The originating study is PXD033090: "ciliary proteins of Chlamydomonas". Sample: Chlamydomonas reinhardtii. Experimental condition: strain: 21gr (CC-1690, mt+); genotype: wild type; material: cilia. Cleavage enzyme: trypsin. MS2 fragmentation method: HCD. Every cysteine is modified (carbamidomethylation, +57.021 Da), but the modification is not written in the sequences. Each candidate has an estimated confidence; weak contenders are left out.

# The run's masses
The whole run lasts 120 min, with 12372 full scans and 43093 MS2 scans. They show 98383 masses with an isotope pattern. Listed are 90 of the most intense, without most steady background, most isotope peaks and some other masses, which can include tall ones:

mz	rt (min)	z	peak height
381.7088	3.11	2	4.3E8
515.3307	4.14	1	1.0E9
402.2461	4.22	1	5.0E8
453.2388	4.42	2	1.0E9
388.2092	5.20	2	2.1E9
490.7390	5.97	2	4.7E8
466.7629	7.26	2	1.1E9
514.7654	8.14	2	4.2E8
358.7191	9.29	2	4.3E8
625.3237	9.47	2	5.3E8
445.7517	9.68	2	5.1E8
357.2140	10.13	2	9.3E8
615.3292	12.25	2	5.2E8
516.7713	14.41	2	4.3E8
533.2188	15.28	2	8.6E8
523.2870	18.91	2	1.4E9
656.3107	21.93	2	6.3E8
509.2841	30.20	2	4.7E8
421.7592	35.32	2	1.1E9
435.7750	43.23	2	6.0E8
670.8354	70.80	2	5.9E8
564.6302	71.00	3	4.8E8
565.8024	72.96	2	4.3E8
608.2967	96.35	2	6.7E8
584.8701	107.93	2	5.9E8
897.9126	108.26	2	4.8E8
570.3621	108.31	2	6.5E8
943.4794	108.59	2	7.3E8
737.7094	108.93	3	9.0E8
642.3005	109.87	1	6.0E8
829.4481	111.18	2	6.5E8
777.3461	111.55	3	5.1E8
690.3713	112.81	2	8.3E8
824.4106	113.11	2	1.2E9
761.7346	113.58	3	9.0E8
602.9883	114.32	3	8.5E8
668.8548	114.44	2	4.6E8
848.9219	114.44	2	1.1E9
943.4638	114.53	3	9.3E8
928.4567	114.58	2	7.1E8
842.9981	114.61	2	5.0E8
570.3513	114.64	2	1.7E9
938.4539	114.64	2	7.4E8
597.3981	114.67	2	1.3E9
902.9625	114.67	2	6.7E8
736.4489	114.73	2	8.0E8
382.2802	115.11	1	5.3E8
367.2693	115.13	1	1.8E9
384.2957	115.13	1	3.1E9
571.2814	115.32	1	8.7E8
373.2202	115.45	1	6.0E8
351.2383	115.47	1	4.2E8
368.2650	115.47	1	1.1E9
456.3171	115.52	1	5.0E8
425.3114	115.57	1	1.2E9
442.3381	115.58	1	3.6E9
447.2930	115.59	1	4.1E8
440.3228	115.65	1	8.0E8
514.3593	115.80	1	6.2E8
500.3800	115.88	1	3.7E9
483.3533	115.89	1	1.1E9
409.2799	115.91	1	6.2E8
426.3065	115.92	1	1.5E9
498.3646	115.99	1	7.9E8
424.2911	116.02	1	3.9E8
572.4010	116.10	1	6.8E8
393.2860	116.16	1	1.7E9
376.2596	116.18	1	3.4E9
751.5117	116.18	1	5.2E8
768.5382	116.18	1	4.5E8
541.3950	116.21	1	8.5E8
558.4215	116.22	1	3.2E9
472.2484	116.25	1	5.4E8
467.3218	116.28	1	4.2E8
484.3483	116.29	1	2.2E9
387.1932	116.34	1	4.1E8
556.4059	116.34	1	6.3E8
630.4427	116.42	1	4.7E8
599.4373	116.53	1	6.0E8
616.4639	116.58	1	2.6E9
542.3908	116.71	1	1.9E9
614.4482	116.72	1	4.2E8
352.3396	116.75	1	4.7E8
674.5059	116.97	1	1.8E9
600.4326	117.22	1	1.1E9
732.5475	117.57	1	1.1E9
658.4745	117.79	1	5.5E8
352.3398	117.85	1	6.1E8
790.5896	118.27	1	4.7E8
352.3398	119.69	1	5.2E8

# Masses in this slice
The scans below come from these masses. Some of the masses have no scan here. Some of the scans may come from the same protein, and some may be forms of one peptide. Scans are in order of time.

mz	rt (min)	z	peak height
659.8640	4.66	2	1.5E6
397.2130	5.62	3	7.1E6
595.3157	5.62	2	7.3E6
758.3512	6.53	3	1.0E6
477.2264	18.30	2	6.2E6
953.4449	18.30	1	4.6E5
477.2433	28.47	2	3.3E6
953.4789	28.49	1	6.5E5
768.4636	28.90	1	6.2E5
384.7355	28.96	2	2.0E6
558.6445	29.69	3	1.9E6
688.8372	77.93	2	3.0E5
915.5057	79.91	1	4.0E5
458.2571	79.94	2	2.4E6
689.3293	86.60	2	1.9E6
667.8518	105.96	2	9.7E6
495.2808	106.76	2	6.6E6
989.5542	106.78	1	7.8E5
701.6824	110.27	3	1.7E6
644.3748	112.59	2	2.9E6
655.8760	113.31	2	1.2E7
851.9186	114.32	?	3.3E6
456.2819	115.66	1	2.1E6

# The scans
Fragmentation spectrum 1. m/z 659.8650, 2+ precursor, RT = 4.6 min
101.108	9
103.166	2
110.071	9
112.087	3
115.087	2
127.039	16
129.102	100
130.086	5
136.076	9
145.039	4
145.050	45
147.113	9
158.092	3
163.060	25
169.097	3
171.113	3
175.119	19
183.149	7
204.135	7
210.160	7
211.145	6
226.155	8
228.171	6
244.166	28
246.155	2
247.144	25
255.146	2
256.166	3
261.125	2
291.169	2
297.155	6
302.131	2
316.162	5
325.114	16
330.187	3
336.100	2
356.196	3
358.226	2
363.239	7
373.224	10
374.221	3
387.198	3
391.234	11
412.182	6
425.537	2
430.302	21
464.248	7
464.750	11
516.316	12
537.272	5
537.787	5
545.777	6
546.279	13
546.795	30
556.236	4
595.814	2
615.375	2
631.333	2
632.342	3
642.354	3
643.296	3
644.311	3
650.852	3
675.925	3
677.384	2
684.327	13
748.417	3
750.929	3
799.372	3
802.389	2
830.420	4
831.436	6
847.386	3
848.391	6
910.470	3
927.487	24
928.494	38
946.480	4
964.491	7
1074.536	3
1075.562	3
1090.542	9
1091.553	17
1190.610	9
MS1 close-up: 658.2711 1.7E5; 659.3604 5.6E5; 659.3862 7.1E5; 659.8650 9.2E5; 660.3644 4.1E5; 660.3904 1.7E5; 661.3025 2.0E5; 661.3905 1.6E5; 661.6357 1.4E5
Fragment assignments: [(147.11, "y(1) +K"), (244.17, "y(2) +P"), (516.32, "y(5) +GSK"), (631.33, "y(6) +D"), (830.42, "y(8) +AQ"), (927.49, "y(9) +P"), (464.25, "y(9)^2"), (1090.54, "y(10) +Y"), (545.78, "y(10)^2"), (228.17, "b(2) +KV"), (391.23, "b(3) +Y"), (946.48, "b(9)"), (1074.54, "b(10) +K"), (537.79, "b(10)^2"), (129.10, "y(1)-H2O"), (130.09, "y(1)-NH3"), (226.16, "y(2)-H2O"), (910.47, "y(9)-NH3"), (537.27, "y(10)-NH3^2"), (210.16, "b(2)-H2O"), (211.15, "b(2)-NH3"), (373.22, "b(3)-H2O"), (101.11, "a(1)"), (363.24, "a(3)"), (650.85, "prec-NH3^2"), (297.16, "internal PAQ"), (412.18, "internal PAQD"), (556.24, "internal PAQDGS"), (136.08, "immonium Y"), (464.75, "y(9)^2 13C"), (546.28, "y(10)^2 13C"), (632.34, "y(6) 13C"), (928.49, "y(9) 13C"), (1091.55, "y(10) 13C")]
Sequence: KVYPAQDGSKPK at M+1 [99%]
Protein: ABC transporter domain-containing protein (CHLRE_14g618400v5, A0A2K3CXR7)

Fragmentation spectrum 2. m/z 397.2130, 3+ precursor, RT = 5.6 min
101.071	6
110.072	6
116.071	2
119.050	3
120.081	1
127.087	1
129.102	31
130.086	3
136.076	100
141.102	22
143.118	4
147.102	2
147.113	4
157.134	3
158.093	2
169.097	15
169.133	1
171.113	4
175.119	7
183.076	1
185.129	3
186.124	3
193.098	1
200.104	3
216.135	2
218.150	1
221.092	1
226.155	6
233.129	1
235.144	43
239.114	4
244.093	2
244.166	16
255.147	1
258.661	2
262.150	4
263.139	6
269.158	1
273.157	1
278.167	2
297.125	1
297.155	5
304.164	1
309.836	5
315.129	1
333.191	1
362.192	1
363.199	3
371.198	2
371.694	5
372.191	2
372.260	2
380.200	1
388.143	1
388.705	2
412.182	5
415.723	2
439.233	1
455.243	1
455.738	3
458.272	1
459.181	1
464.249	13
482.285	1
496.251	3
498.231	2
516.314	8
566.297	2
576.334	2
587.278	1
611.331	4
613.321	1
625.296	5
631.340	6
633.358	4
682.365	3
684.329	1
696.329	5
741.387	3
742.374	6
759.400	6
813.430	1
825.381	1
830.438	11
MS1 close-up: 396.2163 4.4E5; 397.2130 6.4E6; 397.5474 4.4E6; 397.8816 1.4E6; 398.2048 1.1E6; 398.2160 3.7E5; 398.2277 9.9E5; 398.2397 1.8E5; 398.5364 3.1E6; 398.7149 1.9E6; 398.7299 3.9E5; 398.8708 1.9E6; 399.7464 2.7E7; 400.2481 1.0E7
Fragment assignments: [(147.11, "y(1) +K"), (244.17, "y(2) +P"), (372.26, "y(3) +K"), (516.31, "y(5) +GS"), (258.66, "y(5)^2"), (631.34, "y(6) +D"), (759.40, "y(7) +Q"), (380.20, "y(7)^2"), (830.44, "y(8) +A"), (415.72, "y(8)^2"), (464.25, "y(9)^2 +P"), (309.84, "y(9)^3"), (263.14, "b(2) +VY"), (129.10, "y(1)-H2O"), (130.09, "y(1)-NH3"), (226.16, "y(2)-H2O"), (741.39, "y(7)-H2O"), (742.37, "y(7)-NH3"), (371.20, "y(7)-H2O^2"), (371.69, "y(7)-NH3^2"), (455.24, "y(9)-H2O^2"), (455.74, "y(9)-NH3^2"), (235.14, "a(2)"), (141.10, "internal PA-CO"), (169.10, "internal PA"), (200.10, "internal AQ"), (216.14, "internal SK"), (244.09, "internal QD"), (255.15, "internal GSK-H2O"), (273.16, "internal GSK"), (297.16, "internal PAQ"), (315.13, "internal AQD"), (388.14, "internal QDGS"), (412.18, "internal PAQD"), (101.07, "immonium Q"), (136.08, "immonium Y")]
Sequence: VYPAQDGSKPK [99%]
Protein: ABC transporter domain-containing protein (CHLRE_14g618400v5, A0A2K3CXR7)

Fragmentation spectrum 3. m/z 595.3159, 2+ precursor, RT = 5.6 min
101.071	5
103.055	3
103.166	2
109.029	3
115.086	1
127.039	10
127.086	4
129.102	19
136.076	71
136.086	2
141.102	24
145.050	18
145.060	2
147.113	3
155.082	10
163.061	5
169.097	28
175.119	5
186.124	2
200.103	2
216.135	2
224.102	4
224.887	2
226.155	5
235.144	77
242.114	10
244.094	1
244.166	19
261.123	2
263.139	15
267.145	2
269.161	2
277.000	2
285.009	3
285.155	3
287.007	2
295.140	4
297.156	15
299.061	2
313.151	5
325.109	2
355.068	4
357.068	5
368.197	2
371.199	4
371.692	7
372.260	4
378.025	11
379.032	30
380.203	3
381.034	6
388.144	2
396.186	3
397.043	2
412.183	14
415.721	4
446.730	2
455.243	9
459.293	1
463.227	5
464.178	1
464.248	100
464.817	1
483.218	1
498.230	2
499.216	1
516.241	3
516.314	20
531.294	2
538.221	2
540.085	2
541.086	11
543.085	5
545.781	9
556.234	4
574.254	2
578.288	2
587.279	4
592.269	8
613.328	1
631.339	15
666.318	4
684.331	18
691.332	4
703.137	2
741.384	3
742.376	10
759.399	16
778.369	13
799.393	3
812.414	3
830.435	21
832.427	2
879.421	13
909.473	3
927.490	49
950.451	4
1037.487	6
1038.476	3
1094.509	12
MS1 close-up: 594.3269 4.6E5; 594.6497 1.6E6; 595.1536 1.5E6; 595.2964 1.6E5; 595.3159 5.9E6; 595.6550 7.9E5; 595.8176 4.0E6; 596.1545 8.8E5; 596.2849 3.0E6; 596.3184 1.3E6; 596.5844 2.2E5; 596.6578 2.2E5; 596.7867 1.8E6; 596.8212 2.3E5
The same neutral mass as scan 2, at another charge and at about the same time. Shared peaks include scan 2's y(3), y(5), y(6), y(7), y(7)^2, y(8), y(8)^2 and y(9)^2.
Fragment assignments: [(147.11, "y(1) +K"), (244.17, "y(2) +P"), (372.26, "y(3) +K"), (459.29, "y(4) +S"), (516.31, "y(5) +G"), (631.34, "y(6) +D"), (759.40, "y(7) +Q"), (380.20, "y(7)^2"), (830.44, "y(8) +A"), (415.72, "y(8)^2"), (927.49, "y(9) +P"), (464.25, "y(9)^2"), (545.78, "y(10)^2 +Y"), (263.14, "b(2) +VY"), (129.10, "y(1)-H2O"), (226.16, "y(2)-H2O"), (613.33, "y(6)-H2O"), (741.38, "y(7)-H2O"), (742.38, "y(7)-NH3"), (371.20, "y(7)-H2O^2"), (371.69, "y(7)-NH3^2"), (909.47, "y(9)-H2O"), (455.24, "y(9)-H2O^2"), (235.14, "a(2)"), (141.10, "internal PA-CO"), (145.06, "internal GS"), (169.10, "internal PA"), (200.10, "internal AQ"), (216.14, "internal SK"), (244.09, "internal QD"), (261.12, "internal YP"), (297.16, "internal PAQ"), (388.14, "internal QDGS"), (412.18, "internal PAQD"), (556.23, "internal PAQDGS"), (101.07, "immonium Q"), (136.08, "immonium Y")]
Sequence: VYPAQDGSKPK [99%]
Protein: ABC transporter domain-containing protein (CHLRE_14g618400v5, A0A2K3CXR7)

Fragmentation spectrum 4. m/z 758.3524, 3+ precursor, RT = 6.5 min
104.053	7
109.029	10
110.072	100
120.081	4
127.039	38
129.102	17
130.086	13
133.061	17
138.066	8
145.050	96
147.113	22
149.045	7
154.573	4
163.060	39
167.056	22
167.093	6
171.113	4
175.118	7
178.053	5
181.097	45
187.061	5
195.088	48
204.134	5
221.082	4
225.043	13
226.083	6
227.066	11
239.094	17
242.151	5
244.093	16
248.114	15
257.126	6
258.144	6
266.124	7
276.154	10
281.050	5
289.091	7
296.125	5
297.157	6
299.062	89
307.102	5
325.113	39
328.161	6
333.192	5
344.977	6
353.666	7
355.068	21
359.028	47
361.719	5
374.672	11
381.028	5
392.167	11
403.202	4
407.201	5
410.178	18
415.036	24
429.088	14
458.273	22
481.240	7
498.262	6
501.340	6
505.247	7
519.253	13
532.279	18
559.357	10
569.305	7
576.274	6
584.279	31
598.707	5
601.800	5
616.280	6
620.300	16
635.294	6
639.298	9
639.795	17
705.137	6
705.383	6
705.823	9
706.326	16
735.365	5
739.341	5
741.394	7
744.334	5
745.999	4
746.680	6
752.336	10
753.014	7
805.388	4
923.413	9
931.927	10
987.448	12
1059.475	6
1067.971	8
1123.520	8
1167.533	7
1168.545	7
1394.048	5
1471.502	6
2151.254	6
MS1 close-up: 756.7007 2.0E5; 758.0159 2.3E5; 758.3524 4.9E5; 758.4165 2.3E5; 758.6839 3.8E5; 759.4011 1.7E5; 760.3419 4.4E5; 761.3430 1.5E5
Fragment assignments: [(147.11, "y(1) +K"), (204.13, "y(2) +G"), (519.25, "y(7)"), (620.30, "y(8) +T"), (931.93, "y(20)^2"), (195.09, "b(2) +HG"), (266.12, "b(3) +A"), (410.18, "b(5) +GS"), (635.29, "b(8) +PGA"), (706.33, "b(9) +A"), (353.67, "b(9)^2"), (805.39, "b(10) +V"), (403.20, "b(10)^2"), (129.10, "y(1)-H2O"), (130.09, "y(1)-NH3"), (739.34, "y(9)-H2O"), (923.41, "y(20)-NH3^2"), (1059.48, "y(24)-NH3^2"), (248.11, "b(3)-H2O"), (392.17, "b(5)-H2O"), (167.09, "a(2)"), (752.34, "prec-NH3^3"), (242.15, "internal AAV"), (297.16, "internal PGAA"), (104.05, "immonium M"), (110.07, "immonium H")]
Sequence: HGAGSPGAAVEMGHQQHTGGGGSGK at M+1 [90%]
Protein: ABC transporter domain-containing protein (CHLRE_14g618400v5, A0A2K3CXR7)

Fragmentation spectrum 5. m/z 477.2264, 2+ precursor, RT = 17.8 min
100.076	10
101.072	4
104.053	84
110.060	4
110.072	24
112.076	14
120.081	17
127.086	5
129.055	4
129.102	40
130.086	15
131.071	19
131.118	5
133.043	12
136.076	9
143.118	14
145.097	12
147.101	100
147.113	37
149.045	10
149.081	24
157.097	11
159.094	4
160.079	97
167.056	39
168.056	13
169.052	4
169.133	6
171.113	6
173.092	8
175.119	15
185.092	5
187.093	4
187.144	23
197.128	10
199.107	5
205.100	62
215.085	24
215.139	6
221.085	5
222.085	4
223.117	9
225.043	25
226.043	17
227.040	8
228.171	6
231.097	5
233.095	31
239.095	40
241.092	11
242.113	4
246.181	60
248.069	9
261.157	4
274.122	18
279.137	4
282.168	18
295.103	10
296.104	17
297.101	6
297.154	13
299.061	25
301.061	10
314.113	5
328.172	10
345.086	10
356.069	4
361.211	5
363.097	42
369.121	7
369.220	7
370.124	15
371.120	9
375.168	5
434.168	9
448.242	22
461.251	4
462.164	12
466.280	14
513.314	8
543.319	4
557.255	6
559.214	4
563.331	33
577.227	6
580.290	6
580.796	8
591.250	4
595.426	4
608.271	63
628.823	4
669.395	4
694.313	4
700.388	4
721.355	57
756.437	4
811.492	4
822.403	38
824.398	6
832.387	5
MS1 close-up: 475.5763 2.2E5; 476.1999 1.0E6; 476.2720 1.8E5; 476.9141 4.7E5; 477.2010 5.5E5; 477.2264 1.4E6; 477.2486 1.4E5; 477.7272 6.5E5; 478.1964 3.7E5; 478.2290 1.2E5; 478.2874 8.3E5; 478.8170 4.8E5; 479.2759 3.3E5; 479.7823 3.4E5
Fragment assignments: [(147.11, "y(1) +K"), (246.18, "y(2) +V"), (361.21, "y(3) +D"), (448.24, "y(4) +S"), (608.27, "y(5) +C"), (721.36, "y(6) +I"), (822.40, "y(7) +T"), (233.10, "b(2) +MT"), (129.10, "y(1)-H2O"), (130.09, "y(1)-NH3"), (228.17, "y(2)-H2O"), (591.25, "y(5)-NH3"), (215.09, "b(2)-H2O"), (328.17, "b(3)-H2O"), (205.10, "a(2)"), (345.09, "internal CSD-H2O"), (363.10, "internal CSD"), (375.17, "internal TIC"), (462.16, "internal CSDV"), (104.05, "immonium M"), (133.04, "immonium C(cam)")]
Sequence: MTICSDVK [99%]
Protein: ABC transporter domain-containing protein (CHLRE_14g618400v5, A0A2K3CXR7)

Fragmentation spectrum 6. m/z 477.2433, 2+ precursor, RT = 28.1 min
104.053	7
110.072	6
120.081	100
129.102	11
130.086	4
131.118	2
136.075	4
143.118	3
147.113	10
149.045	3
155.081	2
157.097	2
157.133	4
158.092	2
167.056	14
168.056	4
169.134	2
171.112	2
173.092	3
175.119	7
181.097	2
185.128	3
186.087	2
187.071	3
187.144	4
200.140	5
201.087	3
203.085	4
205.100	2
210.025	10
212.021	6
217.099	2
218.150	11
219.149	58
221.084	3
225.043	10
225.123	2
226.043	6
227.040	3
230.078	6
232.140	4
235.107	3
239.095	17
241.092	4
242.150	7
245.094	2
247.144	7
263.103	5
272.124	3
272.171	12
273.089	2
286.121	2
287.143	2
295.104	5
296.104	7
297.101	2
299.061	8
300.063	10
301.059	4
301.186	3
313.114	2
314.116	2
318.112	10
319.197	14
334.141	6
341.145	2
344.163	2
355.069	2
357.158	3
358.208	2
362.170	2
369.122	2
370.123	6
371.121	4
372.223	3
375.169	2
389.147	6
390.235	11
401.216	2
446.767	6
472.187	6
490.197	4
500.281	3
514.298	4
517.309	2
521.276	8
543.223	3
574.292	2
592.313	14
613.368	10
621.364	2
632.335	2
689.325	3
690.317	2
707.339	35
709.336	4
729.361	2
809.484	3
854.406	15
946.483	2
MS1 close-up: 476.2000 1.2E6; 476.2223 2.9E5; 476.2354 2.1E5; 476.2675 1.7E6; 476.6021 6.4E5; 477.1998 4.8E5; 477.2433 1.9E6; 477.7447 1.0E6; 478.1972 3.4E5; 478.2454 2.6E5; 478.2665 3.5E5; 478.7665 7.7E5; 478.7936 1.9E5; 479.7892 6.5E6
Fragment assignments: [(147.11, "y(1) +K"), (218.15, "y(2) +A"), (319.20, "y(3) +T"), (390.24, "y(4) +A"), (521.28, "y(5) +M"), (592.31, "y(6) +A"), (707.34, "y(7) +D"), (854.41, "y(8) +F"), (247.14, "b(2) +VF"), (362.17, "b(3) +D"), (129.10, "y(1)-H2O"), (130.09, "y(1)-NH3"), (200.14, "y(2)-H2O"), (301.19, "y(3)-H2O"), (372.22, "y(4)-H2O"), (689.33, "y(7)-H2O"), (690.32, "y(7)-NH3"), (344.16, "b(3)-H2O"), (219.15, "a(2)"), (155.08, "internal AT-H2O"), (173.09, "internal AT"), (187.07, "internal DA"), (203.09, "internal AM"), (235.11, "internal FD-CO"), (263.10, "internal FD"), (318.11, "internal DAM"), (334.14, "internal FDA"), (375.17, "internal AMAT"), (389.15, "internal DAMA"), (104.05, "immonium M"), (120.08, "immonium F")]
Sequence: VFDAMATAK [99%]
Protein: ABC transporter domain-containing protein (CHLRE_14g618400v5, A0A2K3CXR7)

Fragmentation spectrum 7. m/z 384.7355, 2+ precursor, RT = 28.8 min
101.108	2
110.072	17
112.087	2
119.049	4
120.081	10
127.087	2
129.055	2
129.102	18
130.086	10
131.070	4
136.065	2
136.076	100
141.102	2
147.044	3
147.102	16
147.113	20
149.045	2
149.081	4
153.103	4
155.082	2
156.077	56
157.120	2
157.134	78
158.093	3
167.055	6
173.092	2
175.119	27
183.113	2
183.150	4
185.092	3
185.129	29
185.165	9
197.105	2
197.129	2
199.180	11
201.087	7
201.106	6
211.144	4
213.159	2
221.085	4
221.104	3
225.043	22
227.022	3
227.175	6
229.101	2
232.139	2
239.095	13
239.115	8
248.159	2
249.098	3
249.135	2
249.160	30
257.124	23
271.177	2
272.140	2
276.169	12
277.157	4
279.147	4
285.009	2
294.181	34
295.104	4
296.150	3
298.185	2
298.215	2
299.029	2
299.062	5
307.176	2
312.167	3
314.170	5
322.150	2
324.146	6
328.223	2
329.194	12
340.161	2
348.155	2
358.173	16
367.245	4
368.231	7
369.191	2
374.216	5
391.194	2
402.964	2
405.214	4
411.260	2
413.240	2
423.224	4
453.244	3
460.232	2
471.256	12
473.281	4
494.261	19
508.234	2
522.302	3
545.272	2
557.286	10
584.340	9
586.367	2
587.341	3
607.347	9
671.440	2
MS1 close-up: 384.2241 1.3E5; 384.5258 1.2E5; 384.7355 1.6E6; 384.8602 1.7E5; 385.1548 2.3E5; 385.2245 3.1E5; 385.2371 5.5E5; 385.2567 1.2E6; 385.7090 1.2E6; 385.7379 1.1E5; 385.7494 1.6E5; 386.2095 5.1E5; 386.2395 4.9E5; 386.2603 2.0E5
Fragment assignments: [(156.08, "y(1) +H"), (257.12, "y(2) +T"), (358.17, "y(3) +T"), (471.26, "y(4) +L"), (584.34, "y(5) +I"), (185.13, "b(2) +AI"), (298.22, "b(3) +I"), (239.12, "y(2)-H2O"), (340.16, "y(3)-H2O"), (453.24, "y(4)-H2O"), (157.13, "a(2)"), (328.22, "internal ILT"), (110.07, "immonium H")]
Sequence: AIILTTH [95%]
Protein: ABC transporter domain-containing protein (CHLRE_14g618400v5, A0A2K3CXR7)

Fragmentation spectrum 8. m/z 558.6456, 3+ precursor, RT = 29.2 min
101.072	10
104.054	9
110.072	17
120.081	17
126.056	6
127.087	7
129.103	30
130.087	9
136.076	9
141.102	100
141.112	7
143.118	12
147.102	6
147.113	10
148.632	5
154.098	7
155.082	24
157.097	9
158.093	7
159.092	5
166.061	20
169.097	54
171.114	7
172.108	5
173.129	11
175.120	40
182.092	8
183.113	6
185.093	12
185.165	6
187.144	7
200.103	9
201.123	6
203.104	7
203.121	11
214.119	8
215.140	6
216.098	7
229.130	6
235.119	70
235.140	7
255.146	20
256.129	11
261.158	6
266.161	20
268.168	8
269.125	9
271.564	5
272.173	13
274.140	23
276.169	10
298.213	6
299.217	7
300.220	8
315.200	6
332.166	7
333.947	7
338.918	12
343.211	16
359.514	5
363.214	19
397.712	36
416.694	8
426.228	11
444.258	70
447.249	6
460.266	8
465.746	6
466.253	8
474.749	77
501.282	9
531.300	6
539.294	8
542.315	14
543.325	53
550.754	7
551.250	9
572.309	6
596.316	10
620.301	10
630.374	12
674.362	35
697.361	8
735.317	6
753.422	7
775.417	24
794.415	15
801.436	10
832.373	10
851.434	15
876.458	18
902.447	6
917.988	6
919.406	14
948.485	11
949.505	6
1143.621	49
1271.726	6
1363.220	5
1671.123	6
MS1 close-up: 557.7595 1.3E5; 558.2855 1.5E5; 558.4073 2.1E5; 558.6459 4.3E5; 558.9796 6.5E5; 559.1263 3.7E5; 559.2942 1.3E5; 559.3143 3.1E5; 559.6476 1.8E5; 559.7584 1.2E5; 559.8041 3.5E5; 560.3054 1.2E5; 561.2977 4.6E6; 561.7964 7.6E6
Fragment assignments: [(175.12, "y(1) +R"), (272.17, "y(2) +P"), (343.21, "y(3) +A"), (172.11, "y(3)^2"), (444.26, "y(4) +T"), (543.33, "y(5) +V"), (674.36, "y(6) +M"), (775.42, "y(7) +T"), (876.46, "y(8) +T"), (1143.62, "y(11) +PAV"), (572.31, "y(11)^2"), (1271.73, "y(12) +K"), (753.42, "y(14)^2 +PH"), (169.10, "b(2) +AP"), (531.30, "b(5) +PHK"), (158.09, "y(1)-NH3"), (255.15, "y(2)-NH3"), (214.12, "y(4)-NH3^2"), (141.10, "a(2)"), (268.17, "internal PAV"), (332.17, "internal TMV"), (363.21, "internal PHK"), (460.27, "internal PPHK"), (630.37, "internal PHKPAV"), (104.05, "immonium M"), (110.07, "immonium H")]
Sequence: APPHKPAVTTMVTAPR [99%]
Protein: ABC transporter domain-containing protein (CHLRE_14g618400v5, A0A2K3CXR7)

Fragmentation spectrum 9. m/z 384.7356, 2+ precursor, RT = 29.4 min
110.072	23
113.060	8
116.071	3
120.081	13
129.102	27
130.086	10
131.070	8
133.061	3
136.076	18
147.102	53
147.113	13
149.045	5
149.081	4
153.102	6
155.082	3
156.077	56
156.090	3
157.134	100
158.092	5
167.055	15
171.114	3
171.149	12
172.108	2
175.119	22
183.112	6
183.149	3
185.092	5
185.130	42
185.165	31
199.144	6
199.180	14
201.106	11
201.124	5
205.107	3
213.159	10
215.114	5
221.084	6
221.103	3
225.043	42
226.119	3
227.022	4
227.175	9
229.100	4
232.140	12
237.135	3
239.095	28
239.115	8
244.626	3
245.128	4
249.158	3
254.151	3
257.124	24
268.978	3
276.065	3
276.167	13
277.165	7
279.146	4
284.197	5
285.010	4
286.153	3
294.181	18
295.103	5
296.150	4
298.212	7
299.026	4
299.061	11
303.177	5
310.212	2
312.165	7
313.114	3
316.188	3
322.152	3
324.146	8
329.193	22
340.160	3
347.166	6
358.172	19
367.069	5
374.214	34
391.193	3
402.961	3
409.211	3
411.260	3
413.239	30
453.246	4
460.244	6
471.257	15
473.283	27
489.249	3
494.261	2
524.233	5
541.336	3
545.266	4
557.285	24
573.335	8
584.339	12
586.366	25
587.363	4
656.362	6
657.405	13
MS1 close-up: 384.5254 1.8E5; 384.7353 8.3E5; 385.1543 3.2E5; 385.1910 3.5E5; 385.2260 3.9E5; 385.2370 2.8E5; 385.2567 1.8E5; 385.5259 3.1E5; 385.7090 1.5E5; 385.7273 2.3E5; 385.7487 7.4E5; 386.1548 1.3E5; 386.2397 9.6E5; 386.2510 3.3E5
Same precursor as scan 7. The peaks in common include scan 7's b(2), b(3), y(1), y(2), y(3), y(4) and y(5).
Fragment assignments: [(156.08, "y(1) +H"), (257.12, "y(2) +T"), (358.17, "y(3) +T"), (471.26, "y(4) +L"), (584.34, "y(5) +I"), (185.13, "b(2) +AI"), (298.21, "b(3) +I"), (239.12, "y(2)-H2O"), (340.16, "y(3)-H2O"), (453.25, "y(4)-H2O"), (157.13, "a(2)"), (316.19, "internal LTT"), (110.07, "immonium H")]
Sequence: AIILTTH [95%]
Protein: ABC transporter domain-containing protein (CHLRE_14g618400v5, A0A2K3CXR7)

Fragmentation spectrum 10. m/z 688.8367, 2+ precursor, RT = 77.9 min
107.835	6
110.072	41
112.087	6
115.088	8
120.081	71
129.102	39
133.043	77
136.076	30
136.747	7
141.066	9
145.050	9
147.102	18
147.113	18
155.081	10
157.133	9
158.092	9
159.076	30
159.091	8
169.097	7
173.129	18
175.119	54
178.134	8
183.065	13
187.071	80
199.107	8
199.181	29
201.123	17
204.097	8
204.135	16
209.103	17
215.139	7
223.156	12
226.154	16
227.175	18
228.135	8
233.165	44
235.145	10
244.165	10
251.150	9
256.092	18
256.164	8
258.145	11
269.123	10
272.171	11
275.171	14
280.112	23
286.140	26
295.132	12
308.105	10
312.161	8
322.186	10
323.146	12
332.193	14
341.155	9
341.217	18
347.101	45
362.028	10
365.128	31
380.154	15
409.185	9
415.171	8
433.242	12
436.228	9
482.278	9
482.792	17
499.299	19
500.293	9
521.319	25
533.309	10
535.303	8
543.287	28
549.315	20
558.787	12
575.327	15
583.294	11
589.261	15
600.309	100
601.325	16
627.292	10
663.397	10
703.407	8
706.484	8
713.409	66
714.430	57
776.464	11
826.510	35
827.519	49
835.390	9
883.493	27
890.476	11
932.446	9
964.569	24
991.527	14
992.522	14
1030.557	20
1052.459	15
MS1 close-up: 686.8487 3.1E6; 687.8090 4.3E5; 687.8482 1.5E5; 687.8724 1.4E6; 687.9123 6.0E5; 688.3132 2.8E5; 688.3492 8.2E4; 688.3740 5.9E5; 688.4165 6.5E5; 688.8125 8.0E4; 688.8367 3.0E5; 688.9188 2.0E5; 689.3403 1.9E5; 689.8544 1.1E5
Fragment assignments: [(147.11, "y(1) +K"), (204.14, "y(2) +G"), (275.17, "y(3) +A"), (332.19, "y(4) +G"), (543.29, "y(6) +PN"), (600.31, "y(7) +G"), (883.49, "y(10) +GLL"), (1030.56, "y(11) +F"), (187.07, "b(2) +GE"), (347.10, "b(3) +C"), (129.10, "y(1)-H2O"), (258.15, "y(3)-NH3"), (159.08, "a(2)"), (269.12, "internal GPN"), (365.13, "internal CFG"), (120.08, "immonium F"), (133.04, "immonium C(cam)")]
Sequence: GECFGLLGPNGAGK [99%]
Protein: ABC transporter domain-containing protein (CHLRE_14g618400v5, A0A2K3CXR7)
Probably mixed in: ILNAHIITPGAVR, 2+, precursor 687.92. Ions: y(1) 175.12, b(2) 227.18, b(3) 341.22, y(5) 499.30, b(5) 549.32, y(8) 826.51

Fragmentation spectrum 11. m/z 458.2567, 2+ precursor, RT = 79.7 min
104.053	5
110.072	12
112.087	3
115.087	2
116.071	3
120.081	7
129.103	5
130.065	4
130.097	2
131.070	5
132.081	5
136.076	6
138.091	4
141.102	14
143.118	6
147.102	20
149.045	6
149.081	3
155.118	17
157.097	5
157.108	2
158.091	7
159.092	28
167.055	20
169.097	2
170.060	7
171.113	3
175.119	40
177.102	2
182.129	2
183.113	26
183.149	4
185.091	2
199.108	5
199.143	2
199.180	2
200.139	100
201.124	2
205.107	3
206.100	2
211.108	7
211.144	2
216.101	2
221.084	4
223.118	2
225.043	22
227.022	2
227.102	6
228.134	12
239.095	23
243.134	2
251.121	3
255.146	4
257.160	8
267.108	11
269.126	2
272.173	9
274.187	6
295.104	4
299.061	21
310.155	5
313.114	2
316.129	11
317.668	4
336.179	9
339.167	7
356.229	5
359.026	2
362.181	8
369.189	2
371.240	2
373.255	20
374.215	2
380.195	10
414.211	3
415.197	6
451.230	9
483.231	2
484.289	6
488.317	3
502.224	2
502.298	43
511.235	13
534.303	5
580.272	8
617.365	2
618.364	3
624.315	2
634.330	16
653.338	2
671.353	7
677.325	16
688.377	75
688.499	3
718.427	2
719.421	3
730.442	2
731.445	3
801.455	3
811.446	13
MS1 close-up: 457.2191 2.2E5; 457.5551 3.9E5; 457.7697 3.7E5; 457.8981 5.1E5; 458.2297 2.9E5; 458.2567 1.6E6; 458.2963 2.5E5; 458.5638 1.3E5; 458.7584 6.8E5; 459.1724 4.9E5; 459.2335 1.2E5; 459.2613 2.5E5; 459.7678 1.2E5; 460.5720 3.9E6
Fragment assignments: [(175.12, "y(1) +R"), (274.19, "y(2) +V"), (373.26, "y(3) +V"), (502.30, "y(4) +E"), (688.38, "y(5) +W"), (801.46, "y(6) +L"), (228.13, "b(2) +NL"), (414.21, "b(3) +W"), (157.11, "y(1)-H2O"), (158.09, "y(1)-NH3"), (257.16, "y(2)-NH3"), (356.23, "y(3)-NH3"), (484.29, "y(4)-H2O"), (671.35, "y(5)-NH3"), (336.18, "y(5)-NH3^2"), (211.11, "b(2)-NH3"), (624.32, "b(5)-H2O"), (200.14, "a(2)"), (199.14, "internal VV"), (316.13, "internal WE"), (415.20, "internal WEV"), (112.09, "immonium R-NH3"), (159.09, "immonium W")]
Sequence: NLWEVVR [99%]
Protein: ABC transporter domain-containing protein (CHLRE_14g618400v5, A0A2K3CXR7)

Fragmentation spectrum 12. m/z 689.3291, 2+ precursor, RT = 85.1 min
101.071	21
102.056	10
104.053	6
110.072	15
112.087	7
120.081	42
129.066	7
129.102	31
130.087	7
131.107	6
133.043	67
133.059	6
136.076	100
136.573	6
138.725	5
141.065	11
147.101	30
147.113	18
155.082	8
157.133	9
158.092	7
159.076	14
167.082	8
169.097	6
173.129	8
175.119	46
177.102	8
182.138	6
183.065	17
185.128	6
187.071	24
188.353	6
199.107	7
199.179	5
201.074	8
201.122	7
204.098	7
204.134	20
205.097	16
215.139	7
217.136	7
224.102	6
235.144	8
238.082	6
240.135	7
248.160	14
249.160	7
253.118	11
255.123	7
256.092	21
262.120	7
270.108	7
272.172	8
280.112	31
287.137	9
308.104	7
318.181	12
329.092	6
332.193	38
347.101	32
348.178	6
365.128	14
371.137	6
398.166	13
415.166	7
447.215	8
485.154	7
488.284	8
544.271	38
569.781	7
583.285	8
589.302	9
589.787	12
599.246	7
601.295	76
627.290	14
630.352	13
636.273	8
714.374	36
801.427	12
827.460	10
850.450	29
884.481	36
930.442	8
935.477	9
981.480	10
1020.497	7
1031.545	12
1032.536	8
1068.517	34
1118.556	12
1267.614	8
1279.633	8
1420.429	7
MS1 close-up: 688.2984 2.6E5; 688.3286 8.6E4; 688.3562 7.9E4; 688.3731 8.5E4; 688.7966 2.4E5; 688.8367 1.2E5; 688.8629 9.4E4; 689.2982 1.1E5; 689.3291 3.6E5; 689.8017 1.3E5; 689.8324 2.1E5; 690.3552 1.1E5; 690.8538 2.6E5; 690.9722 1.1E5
Against scan 10, the neutral mass is about 0.98 Da heavier. The peaks in common include scan 10's b(2), b(3), y(1), y(2) and y(4). Moved by the same mass: scan 10's y(6) to 544.27, y(7) to 601.30, y(10) to 884.48, y(11) to 1031.55.
Fragment assignments: [(147.11, "y(1) +K"), (204.13, "y(2) +G"), (332.19, "y(4) +GA"), (447.22, "y(5) +N(+0.98)"), (544.27, "y(6) +P"), (601.30, "y(7) +G"), (714.37, "y(8) +L"), (827.46, "y(9) +L"), (884.48, "y(10) +G"), (1031.55, "y(11) +F"), (187.07, "b(2) +GE"), (347.10, "b(3) +C"), (129.10, "y(1)-H2O"), (130.09, "y(1)-NH3"), (329.09, "b(3)-H2O"), (159.08, "a(2)"), (270.11, "internal GPN(+0.98)"), (318.18, "internal FGL"), (365.13, "internal CFG"), (398.17, "internal PN(+0.98)GAG"), (102.06, "immonium E"), (120.08, "immonium F"), (133.04, "immonium C(cam)")]
Sequence: GECFGLLGPN(+0.98)GAGK [99%]
Protein: ABC transporter domain-containing protein (CHLRE_14g618400v5, A0A2K3CXR7)

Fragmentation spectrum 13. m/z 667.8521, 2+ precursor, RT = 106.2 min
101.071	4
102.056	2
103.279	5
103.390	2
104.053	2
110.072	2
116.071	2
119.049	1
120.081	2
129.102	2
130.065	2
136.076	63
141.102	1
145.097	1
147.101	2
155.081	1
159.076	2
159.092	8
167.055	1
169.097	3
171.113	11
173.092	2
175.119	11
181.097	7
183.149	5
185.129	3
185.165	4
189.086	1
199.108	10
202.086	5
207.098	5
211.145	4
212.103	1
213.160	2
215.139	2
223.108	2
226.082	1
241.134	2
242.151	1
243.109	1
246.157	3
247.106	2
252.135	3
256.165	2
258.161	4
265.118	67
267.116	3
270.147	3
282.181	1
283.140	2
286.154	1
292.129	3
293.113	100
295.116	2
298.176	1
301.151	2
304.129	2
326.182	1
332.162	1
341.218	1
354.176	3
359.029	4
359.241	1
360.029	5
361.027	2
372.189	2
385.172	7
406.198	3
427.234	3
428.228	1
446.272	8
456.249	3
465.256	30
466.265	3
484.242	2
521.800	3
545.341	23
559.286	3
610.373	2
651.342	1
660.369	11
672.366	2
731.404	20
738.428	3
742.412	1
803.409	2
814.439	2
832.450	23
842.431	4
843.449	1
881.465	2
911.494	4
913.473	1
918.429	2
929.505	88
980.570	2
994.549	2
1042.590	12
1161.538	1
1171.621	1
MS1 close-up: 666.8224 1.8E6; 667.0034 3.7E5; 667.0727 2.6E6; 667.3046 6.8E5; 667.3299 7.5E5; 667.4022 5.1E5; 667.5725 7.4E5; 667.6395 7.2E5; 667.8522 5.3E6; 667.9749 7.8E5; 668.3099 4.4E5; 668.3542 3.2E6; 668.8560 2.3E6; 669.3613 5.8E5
Fragment assignments: [(175.12, "y(1) +R"), (246.16, "y(2) +A"), (359.24, "y(3) +L"), (446.27, "y(4) +S"), (545.34, "y(5) +V"), (660.37, "y(6) +D"), (731.40, "y(7) +A"), (832.45, "y(8) +T"), (929.51, "y(9) +P"), (465.26, "y(9)^2"), (1042.59, "y(10) +L"), (521.80, "y(10)^2"), (293.11, "b(2) +YE"), (406.20, "b(3) +L"), (814.44, "y(8)-H2O"), (911.49, "y(9)-H2O"), (456.25, "y(9)-H2O^2"), (265.12, "a(2)"), (145.10, "internal TA-CO"), (155.08, "internal TA-H2O"), (171.11, "internal PT-CO"), (173.09, "internal TA"), (181.10, "internal PT-H2O"), (183.15, "internal LP-CO"), (185.13, "internal LA"), (199.11, "internal PT"), (211.15, "internal LP"), (252.14, "internal PTA-H2O"), (270.15, "internal PTA"), (385.17, "internal PTAD"), (484.24, "internal PTADV"), (102.06, "immonium E"), (136.08, "immonium Y")]
Sequence: YELPTADVSLAR [99%]
Protein: ABC transporter domain-containing protein (CHLRE_14g618400v5, A0A2K3CXR7)

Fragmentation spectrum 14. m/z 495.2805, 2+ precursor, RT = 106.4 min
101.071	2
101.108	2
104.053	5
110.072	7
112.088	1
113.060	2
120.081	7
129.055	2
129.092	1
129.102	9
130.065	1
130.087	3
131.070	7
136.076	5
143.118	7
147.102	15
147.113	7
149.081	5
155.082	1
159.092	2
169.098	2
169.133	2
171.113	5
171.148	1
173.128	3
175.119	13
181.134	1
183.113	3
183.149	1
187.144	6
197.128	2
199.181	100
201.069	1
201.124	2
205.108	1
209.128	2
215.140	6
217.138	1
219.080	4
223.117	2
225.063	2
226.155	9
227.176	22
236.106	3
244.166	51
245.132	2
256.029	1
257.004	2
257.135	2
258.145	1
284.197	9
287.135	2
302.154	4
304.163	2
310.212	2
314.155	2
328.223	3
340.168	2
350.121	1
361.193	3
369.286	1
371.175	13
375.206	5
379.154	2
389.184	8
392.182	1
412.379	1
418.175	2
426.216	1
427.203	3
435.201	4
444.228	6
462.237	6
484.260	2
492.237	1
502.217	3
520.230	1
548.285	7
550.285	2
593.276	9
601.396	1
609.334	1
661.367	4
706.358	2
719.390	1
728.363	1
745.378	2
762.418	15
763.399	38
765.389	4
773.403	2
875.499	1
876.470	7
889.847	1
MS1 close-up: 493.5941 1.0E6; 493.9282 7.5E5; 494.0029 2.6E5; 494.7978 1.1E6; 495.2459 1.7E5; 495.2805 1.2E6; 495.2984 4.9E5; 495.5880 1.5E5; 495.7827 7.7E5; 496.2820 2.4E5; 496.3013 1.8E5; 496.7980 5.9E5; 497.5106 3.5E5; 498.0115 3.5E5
Fragment assignments: [(147.11, "y(1) +K"), (244.17, "y(2) +P"), (375.21, "y(3) +M"), (462.24, "y(4) +S"), (593.28, "y(5) +M"), (706.36, "y(6) +I"), (876.47, "y(8) +LG"), (227.18, "b(2) +LL"), (284.20, "b(3) +G"), (129.10, "y(1)-H2O"), (130.09, "y(1)-NH3"), (226.16, "y(2)-H2O"), (444.23, "y(4)-H2O"), (745.38, "y(7)-H2O"), (199.18, "a(2)"), (143.12, "internal LG-CO"), (171.11, "internal LG"), (201.07, "internal MS-H2O"), (217.14, "internal IM-CO"), (219.08, "internal MS"), (245.13, "internal IM"), (302.15, "internal GIM"), (350.12, "internal MSM"), (389.18, "internal GIMS"), (101.11, "immonium K"), (104.05, "immonium M")]
Sequence: LLGIMSMPK [99%]
Protein: ABC transporter domain-containing protein (CHLRE_14g618400v5, A0A2K3CXR7)
Probably mixed in: LITLLMER, 2+, precursor 494.80. Ions: y(1) 175.12, y(2) 304.16, b(3) 328.22, y(3) 435.20, y(4) 548.29, y(5) 661.37, y(6) 762.42, y(7) 875.50

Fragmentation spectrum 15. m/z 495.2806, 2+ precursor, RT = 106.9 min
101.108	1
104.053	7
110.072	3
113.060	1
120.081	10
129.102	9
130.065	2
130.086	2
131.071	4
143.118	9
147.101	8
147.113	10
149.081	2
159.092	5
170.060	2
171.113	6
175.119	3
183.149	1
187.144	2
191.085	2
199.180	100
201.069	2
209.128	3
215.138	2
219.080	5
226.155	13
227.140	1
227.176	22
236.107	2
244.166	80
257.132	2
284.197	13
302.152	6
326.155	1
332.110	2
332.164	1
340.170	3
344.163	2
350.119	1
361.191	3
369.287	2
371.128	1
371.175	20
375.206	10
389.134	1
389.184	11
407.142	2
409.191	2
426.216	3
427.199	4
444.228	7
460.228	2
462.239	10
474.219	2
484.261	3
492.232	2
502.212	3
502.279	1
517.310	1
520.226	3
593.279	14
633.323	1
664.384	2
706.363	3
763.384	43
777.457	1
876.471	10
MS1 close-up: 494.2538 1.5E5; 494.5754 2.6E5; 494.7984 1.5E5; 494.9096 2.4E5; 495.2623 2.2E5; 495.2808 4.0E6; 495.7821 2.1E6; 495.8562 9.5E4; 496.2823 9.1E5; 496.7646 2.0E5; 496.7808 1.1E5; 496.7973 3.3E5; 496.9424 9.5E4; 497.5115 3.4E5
Same precursor as scan 14. Recurring here: scan 14's b(3), y(1), y(2), y(3), y(4), y(5), y(6) and y(8).
Fragment assignments: [(147.11, "y(1) +K"), (244.17, "y(2) +P"), (375.21, "y(3) +M"), (462.24, "y(4) +S"), (593.28, "y(5) +M"), (706.36, "y(6) +I"), (763.38, "y(7) +G"), (876.47, "y(8) +L"), (227.18, "b(2) +LL"), (284.20, "b(3) +G"), (129.10, "y(1)-H2O"), (130.09, "y(1)-NH3"), (226.16, "y(2)-H2O"), (227.14, "y(2)-NH3"), (444.23, "y(4)-H2O"), (199.18, "a(2)"), (143.12, "internal LG-CO"), (171.11, "internal LG"), (191.09, "internal MS-CO"), (201.07, "internal MS-H2O"), (219.08, "internal MS"), (302.15, "internal GIM"), (332.11, "internal MSM-H2O"), (332.16, "internal IMS"), (350.12, "internal MSM"), (389.18, "internal GIMS"), (101.11, "immonium K"), (104.05, "immonium M")]
Sequence: LLGIMSMPK [99%]
Protein: ABC transporter domain-containing protein (CHLRE_14g618400v5, A0A2K3CXR7)

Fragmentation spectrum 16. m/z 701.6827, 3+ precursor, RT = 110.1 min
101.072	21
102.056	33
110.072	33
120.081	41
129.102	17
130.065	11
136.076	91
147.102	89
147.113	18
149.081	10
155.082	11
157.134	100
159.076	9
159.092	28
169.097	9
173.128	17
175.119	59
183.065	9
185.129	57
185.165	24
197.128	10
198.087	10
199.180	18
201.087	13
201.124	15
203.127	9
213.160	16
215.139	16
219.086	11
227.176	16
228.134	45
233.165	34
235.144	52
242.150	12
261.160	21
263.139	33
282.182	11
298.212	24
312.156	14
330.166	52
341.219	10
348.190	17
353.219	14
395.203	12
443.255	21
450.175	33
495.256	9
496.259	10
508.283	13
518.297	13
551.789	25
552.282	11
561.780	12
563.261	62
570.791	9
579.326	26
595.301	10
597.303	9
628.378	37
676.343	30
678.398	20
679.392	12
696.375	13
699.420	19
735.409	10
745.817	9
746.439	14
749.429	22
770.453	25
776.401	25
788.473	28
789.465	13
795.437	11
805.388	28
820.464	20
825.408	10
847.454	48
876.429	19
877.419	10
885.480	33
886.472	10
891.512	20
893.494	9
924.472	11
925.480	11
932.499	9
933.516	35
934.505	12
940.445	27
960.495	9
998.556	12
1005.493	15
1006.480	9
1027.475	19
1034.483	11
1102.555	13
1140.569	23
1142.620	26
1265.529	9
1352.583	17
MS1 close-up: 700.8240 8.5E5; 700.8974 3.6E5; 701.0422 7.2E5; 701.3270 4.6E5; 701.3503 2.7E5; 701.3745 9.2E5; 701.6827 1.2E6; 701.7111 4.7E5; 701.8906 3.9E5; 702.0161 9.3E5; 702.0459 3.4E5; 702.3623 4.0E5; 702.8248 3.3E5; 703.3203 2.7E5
Fragment assignments: [(175.12, "y(1) +R"), (450.18, "y(3) +CD"), (563.26, "y(4) +L"), (676.34, "y(5) +I"), (805.39, "y(6) +E"), (876.43, "y(7) +A"), (1352.58, "y(11)"), (185.13, "b(2) +AI"), (298.21, "b(3) +I"), (330.17, "y(5)-NH3^2"), (157.13, "a(2)"), (102.06, "immonium E"), (110.07, "immonium H")]
Sequence: AIILTTHSMEEAEILCDR at M+1 [99%]
Protein: ABC transporter domain-containing protein (CHLRE_14g618400v5, A0A2K3CXR7)

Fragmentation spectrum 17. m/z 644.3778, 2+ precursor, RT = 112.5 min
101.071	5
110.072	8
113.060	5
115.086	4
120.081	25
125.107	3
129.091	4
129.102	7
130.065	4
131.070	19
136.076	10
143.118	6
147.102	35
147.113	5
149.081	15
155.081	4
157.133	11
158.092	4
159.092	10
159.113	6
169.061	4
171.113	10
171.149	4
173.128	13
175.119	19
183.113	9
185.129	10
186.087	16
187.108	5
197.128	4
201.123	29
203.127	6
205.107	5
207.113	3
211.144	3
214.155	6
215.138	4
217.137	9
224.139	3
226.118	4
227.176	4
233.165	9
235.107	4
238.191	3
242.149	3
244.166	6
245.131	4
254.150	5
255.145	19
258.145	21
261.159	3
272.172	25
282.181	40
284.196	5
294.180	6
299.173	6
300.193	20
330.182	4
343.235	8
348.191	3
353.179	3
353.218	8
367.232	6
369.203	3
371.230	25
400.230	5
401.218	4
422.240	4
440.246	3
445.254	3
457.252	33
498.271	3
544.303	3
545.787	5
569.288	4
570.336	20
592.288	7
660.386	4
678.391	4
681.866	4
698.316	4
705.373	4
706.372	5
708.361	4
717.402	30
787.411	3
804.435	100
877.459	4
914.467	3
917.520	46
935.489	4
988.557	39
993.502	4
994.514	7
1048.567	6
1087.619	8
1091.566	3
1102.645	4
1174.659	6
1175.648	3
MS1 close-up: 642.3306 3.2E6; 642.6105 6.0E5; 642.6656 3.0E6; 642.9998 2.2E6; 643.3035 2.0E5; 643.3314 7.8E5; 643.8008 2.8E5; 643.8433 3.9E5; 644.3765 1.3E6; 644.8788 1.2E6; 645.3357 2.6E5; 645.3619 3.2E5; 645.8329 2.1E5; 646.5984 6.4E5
Fragment assignments: [(175.12, "y(1) +R"), (272.17, "y(2) +P"), (400.23, "y(3) +Q"), (457.25, "y(4) +G"), (570.34, "y(5) +I"), (717.40, "y(6) +F"), (804.44, "y(7) +S"), (917.52, "y(8) +I"), (988.56, "y(9) +A"), (1087.62, "y(10) +V"), (1174.66, "y(11) +S"), (201.12, "b(2) +LS"), (300.19, "b(3) +V"), (371.23, "b(4) +A"), (158.09, "y(1)-NH3"), (255.15, "y(2)-NH3"), (787.41, "y(7)-NH3"), (183.11, "b(2)-H2O"), (282.18, "b(3)-H2O"), (353.22, "b(4)-H2O"), (173.13, "a(2)"), (343.24, "a(4)"), (143.12, "internal VA-CO"), (157.13, "internal AI-CO"), (159.11, "internal SV-CO"), (171.11, "internal VA"), (185.13, "internal AI"), (186.09, "internal GQ"), (187.11, "internal SV"), (207.11, "internal SF-CO"), (226.12, "internal QP"), (233.17, "internal FI-CO"), (235.11, "internal SF"), (258.15, "internal SVA"), (261.16, "internal FI"), (284.20, "internal VAI"), (299.17, "internal IGQ"), (330.18, "internal ISF-H2O"), (348.19, "internal ISF"), (101.07, "immonium Q"), (120.08, "immonium F")]
Sequence: LSVAISFIGQPR [99%]
Protein: ABC transporter domain-containing protein (CHLRE_14g618400v5, A0A2K3CXR7)

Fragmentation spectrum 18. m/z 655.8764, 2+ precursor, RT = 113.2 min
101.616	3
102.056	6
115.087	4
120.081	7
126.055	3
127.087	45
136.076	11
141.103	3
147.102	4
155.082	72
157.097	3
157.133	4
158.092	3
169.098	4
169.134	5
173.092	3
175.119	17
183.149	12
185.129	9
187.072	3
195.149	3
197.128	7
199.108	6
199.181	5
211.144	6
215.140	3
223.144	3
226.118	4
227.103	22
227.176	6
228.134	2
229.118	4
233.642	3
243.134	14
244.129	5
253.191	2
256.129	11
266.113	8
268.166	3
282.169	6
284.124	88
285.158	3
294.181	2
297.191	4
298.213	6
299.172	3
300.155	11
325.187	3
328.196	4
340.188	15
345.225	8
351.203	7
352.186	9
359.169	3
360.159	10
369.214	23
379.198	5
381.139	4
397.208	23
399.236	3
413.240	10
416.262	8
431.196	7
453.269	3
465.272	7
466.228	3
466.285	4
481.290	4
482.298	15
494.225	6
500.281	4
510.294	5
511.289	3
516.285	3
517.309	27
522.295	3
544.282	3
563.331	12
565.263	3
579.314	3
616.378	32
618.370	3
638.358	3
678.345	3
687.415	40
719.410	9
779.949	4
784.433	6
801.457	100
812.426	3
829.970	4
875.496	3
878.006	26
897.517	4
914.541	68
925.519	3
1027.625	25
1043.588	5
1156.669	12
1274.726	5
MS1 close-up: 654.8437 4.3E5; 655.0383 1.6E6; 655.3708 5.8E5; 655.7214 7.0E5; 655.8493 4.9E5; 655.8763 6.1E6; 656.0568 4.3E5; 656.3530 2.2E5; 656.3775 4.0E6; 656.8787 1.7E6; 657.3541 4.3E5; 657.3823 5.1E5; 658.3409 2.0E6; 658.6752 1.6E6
Fragment assignments: [(175.12, "y(1) +R"), (345.23, "y(3) +GL"), (416.26, "y(4) +A"), (517.31, "y(5) +T"), (616.38, "y(6) +V"), (687.42, "y(7) +A"), (801.46, "y(8) +N"), (914.54, "y(9) +L"), (1027.63, "y(10) +L"), (1156.67, "y(11) +E"), (155.08, "b(2) +GP"), (284.12, "b(3) +E"), (397.21, "b(4) +L"), (510.29, "b(5) +L"), (158.09, "y(1)-NH3"), (328.20, "y(3)-NH3"), (399.24, "y(4)-NH3"), (500.28, "y(5)-NH3"), (784.43, "y(8)-NH3"), (897.52, "y(9)-NH3"), (266.11, "b(3)-H2O"), (379.20, "b(4)-H2O"), (678.35, "b(7)-NH3"), (127.09, "a(2)"), (256.13, "a(3)"), (369.21, "a(4)"), (482.30, "a(5)"), (173.09, "internal TA"), (199.11, "internal PE-CO"), (199.18, "internal LL-CO"), (215.14, "internal EL-CO"), (227.10, "internal PE"), (227.18, "internal LL"), (228.13, "internal LN"), (243.13, "internal EL"), (285.16, "internal NAV"), (299.17, "internal LNA"), (340.19, "internal PEL"), (453.27, "internal PELL"), (102.06, "immonium E")]
Sequence: GPELLNAVTAGLR [99%]
Protein: ABC transporter domain-containing protein (CHLRE_14g618400v5, A0A2K3CXR7)

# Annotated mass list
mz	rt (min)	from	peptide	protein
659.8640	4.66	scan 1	KVYPAQDGSKPK at M+1	ABC transporter domain-containing protein (A0A2K3CXR7)
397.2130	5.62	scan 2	VYPAQDGSKPK	ABC transporter domain-containing protein (A0A2K3CXR7)
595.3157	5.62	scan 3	VYPAQDGSKPK	ABC transporter domain-containing protein (A0A2K3CXR7)
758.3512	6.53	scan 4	HGAGSPGAAVEMGHQQHTGGGGSGK at M+1	ABC transporter domain-containing protein (A0A2K3CXR7)
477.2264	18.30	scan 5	MTICSDVK	ABC transporter domain-containing protein (A0A2K3CXR7)
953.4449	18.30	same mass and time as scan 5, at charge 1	MTICSDVK	ABC transporter domain-containing protein (A0A2K3CXR7)
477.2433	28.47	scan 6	VFDAMATAK	ABC transporter domain-containing protein (A0A2K3CXR7)
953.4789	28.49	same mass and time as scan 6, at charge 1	VFDAMATAK	ABC transporter domain-containing protein (A0A2K3CXR7)
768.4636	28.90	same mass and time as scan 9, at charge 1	AIILTTH	ABC transporter domain-containing protein (A0A2K3CXR7)
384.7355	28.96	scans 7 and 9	AIILTTH	ABC transporter domain-containing protein (A0A2K3CXR7)
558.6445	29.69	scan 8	APPHKPAVTTMVTAPR	ABC transporter domain-containing protein (A0A2K3CXR7)
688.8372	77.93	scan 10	GECFGLLGPNGAGK	ABC transporter domain-containing protein (A0A2K3CXR7)
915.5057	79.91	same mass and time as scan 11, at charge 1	NLWEVVR	ABC transporter domain-containing protein (A0A2K3CXR7)
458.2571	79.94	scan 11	NLWEVVR	ABC transporter domain-containing protein (A0A2K3CXR7)
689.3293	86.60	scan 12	GECFGLLGPN(+0.98)GAGK	ABC transporter domain-containing protein (A0A2K3CXR7)
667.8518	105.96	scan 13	YELPTADVSLAR	ABC transporter domain-containing protein (A0A2K3CXR7)
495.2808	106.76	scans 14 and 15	LLGIMSMPK	ABC transporter domain-containing protein (A0A2K3CXR7)
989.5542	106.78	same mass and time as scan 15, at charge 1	LLGIMSMPK	ABC transporter domain-containing protein (A0A2K3CXR7)
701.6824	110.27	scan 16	AIILTTHSMEEAEILCDR at M+1	ABC transporter domain-containing protein (A0A2K3CXR7)
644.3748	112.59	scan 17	LSVAISFIGQPR	ABC transporter domain-containing protein (A0A2K3CXR7)
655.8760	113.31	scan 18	GPELLNAVTAGLR	ABC transporter domain-containing protein (A0A2K3CXR7)
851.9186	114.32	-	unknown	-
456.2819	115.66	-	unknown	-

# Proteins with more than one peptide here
- Scans 1, 2, 3, 4, 5, 6, 7, 8, 9, 10, 11, 12, 13, 14, 15, 16, 17 and 18: 14 peptides of ABC transporter domain-containing protein (CHLRE_14g618400v5, A0A2K3CXR7). These scans cover residues 132-147, 291-298, 394-402, 651-675, 720-731, 744-757, 823-835, 860-871, 889-895, 902-919 and 982-1002 of its 1034 residues.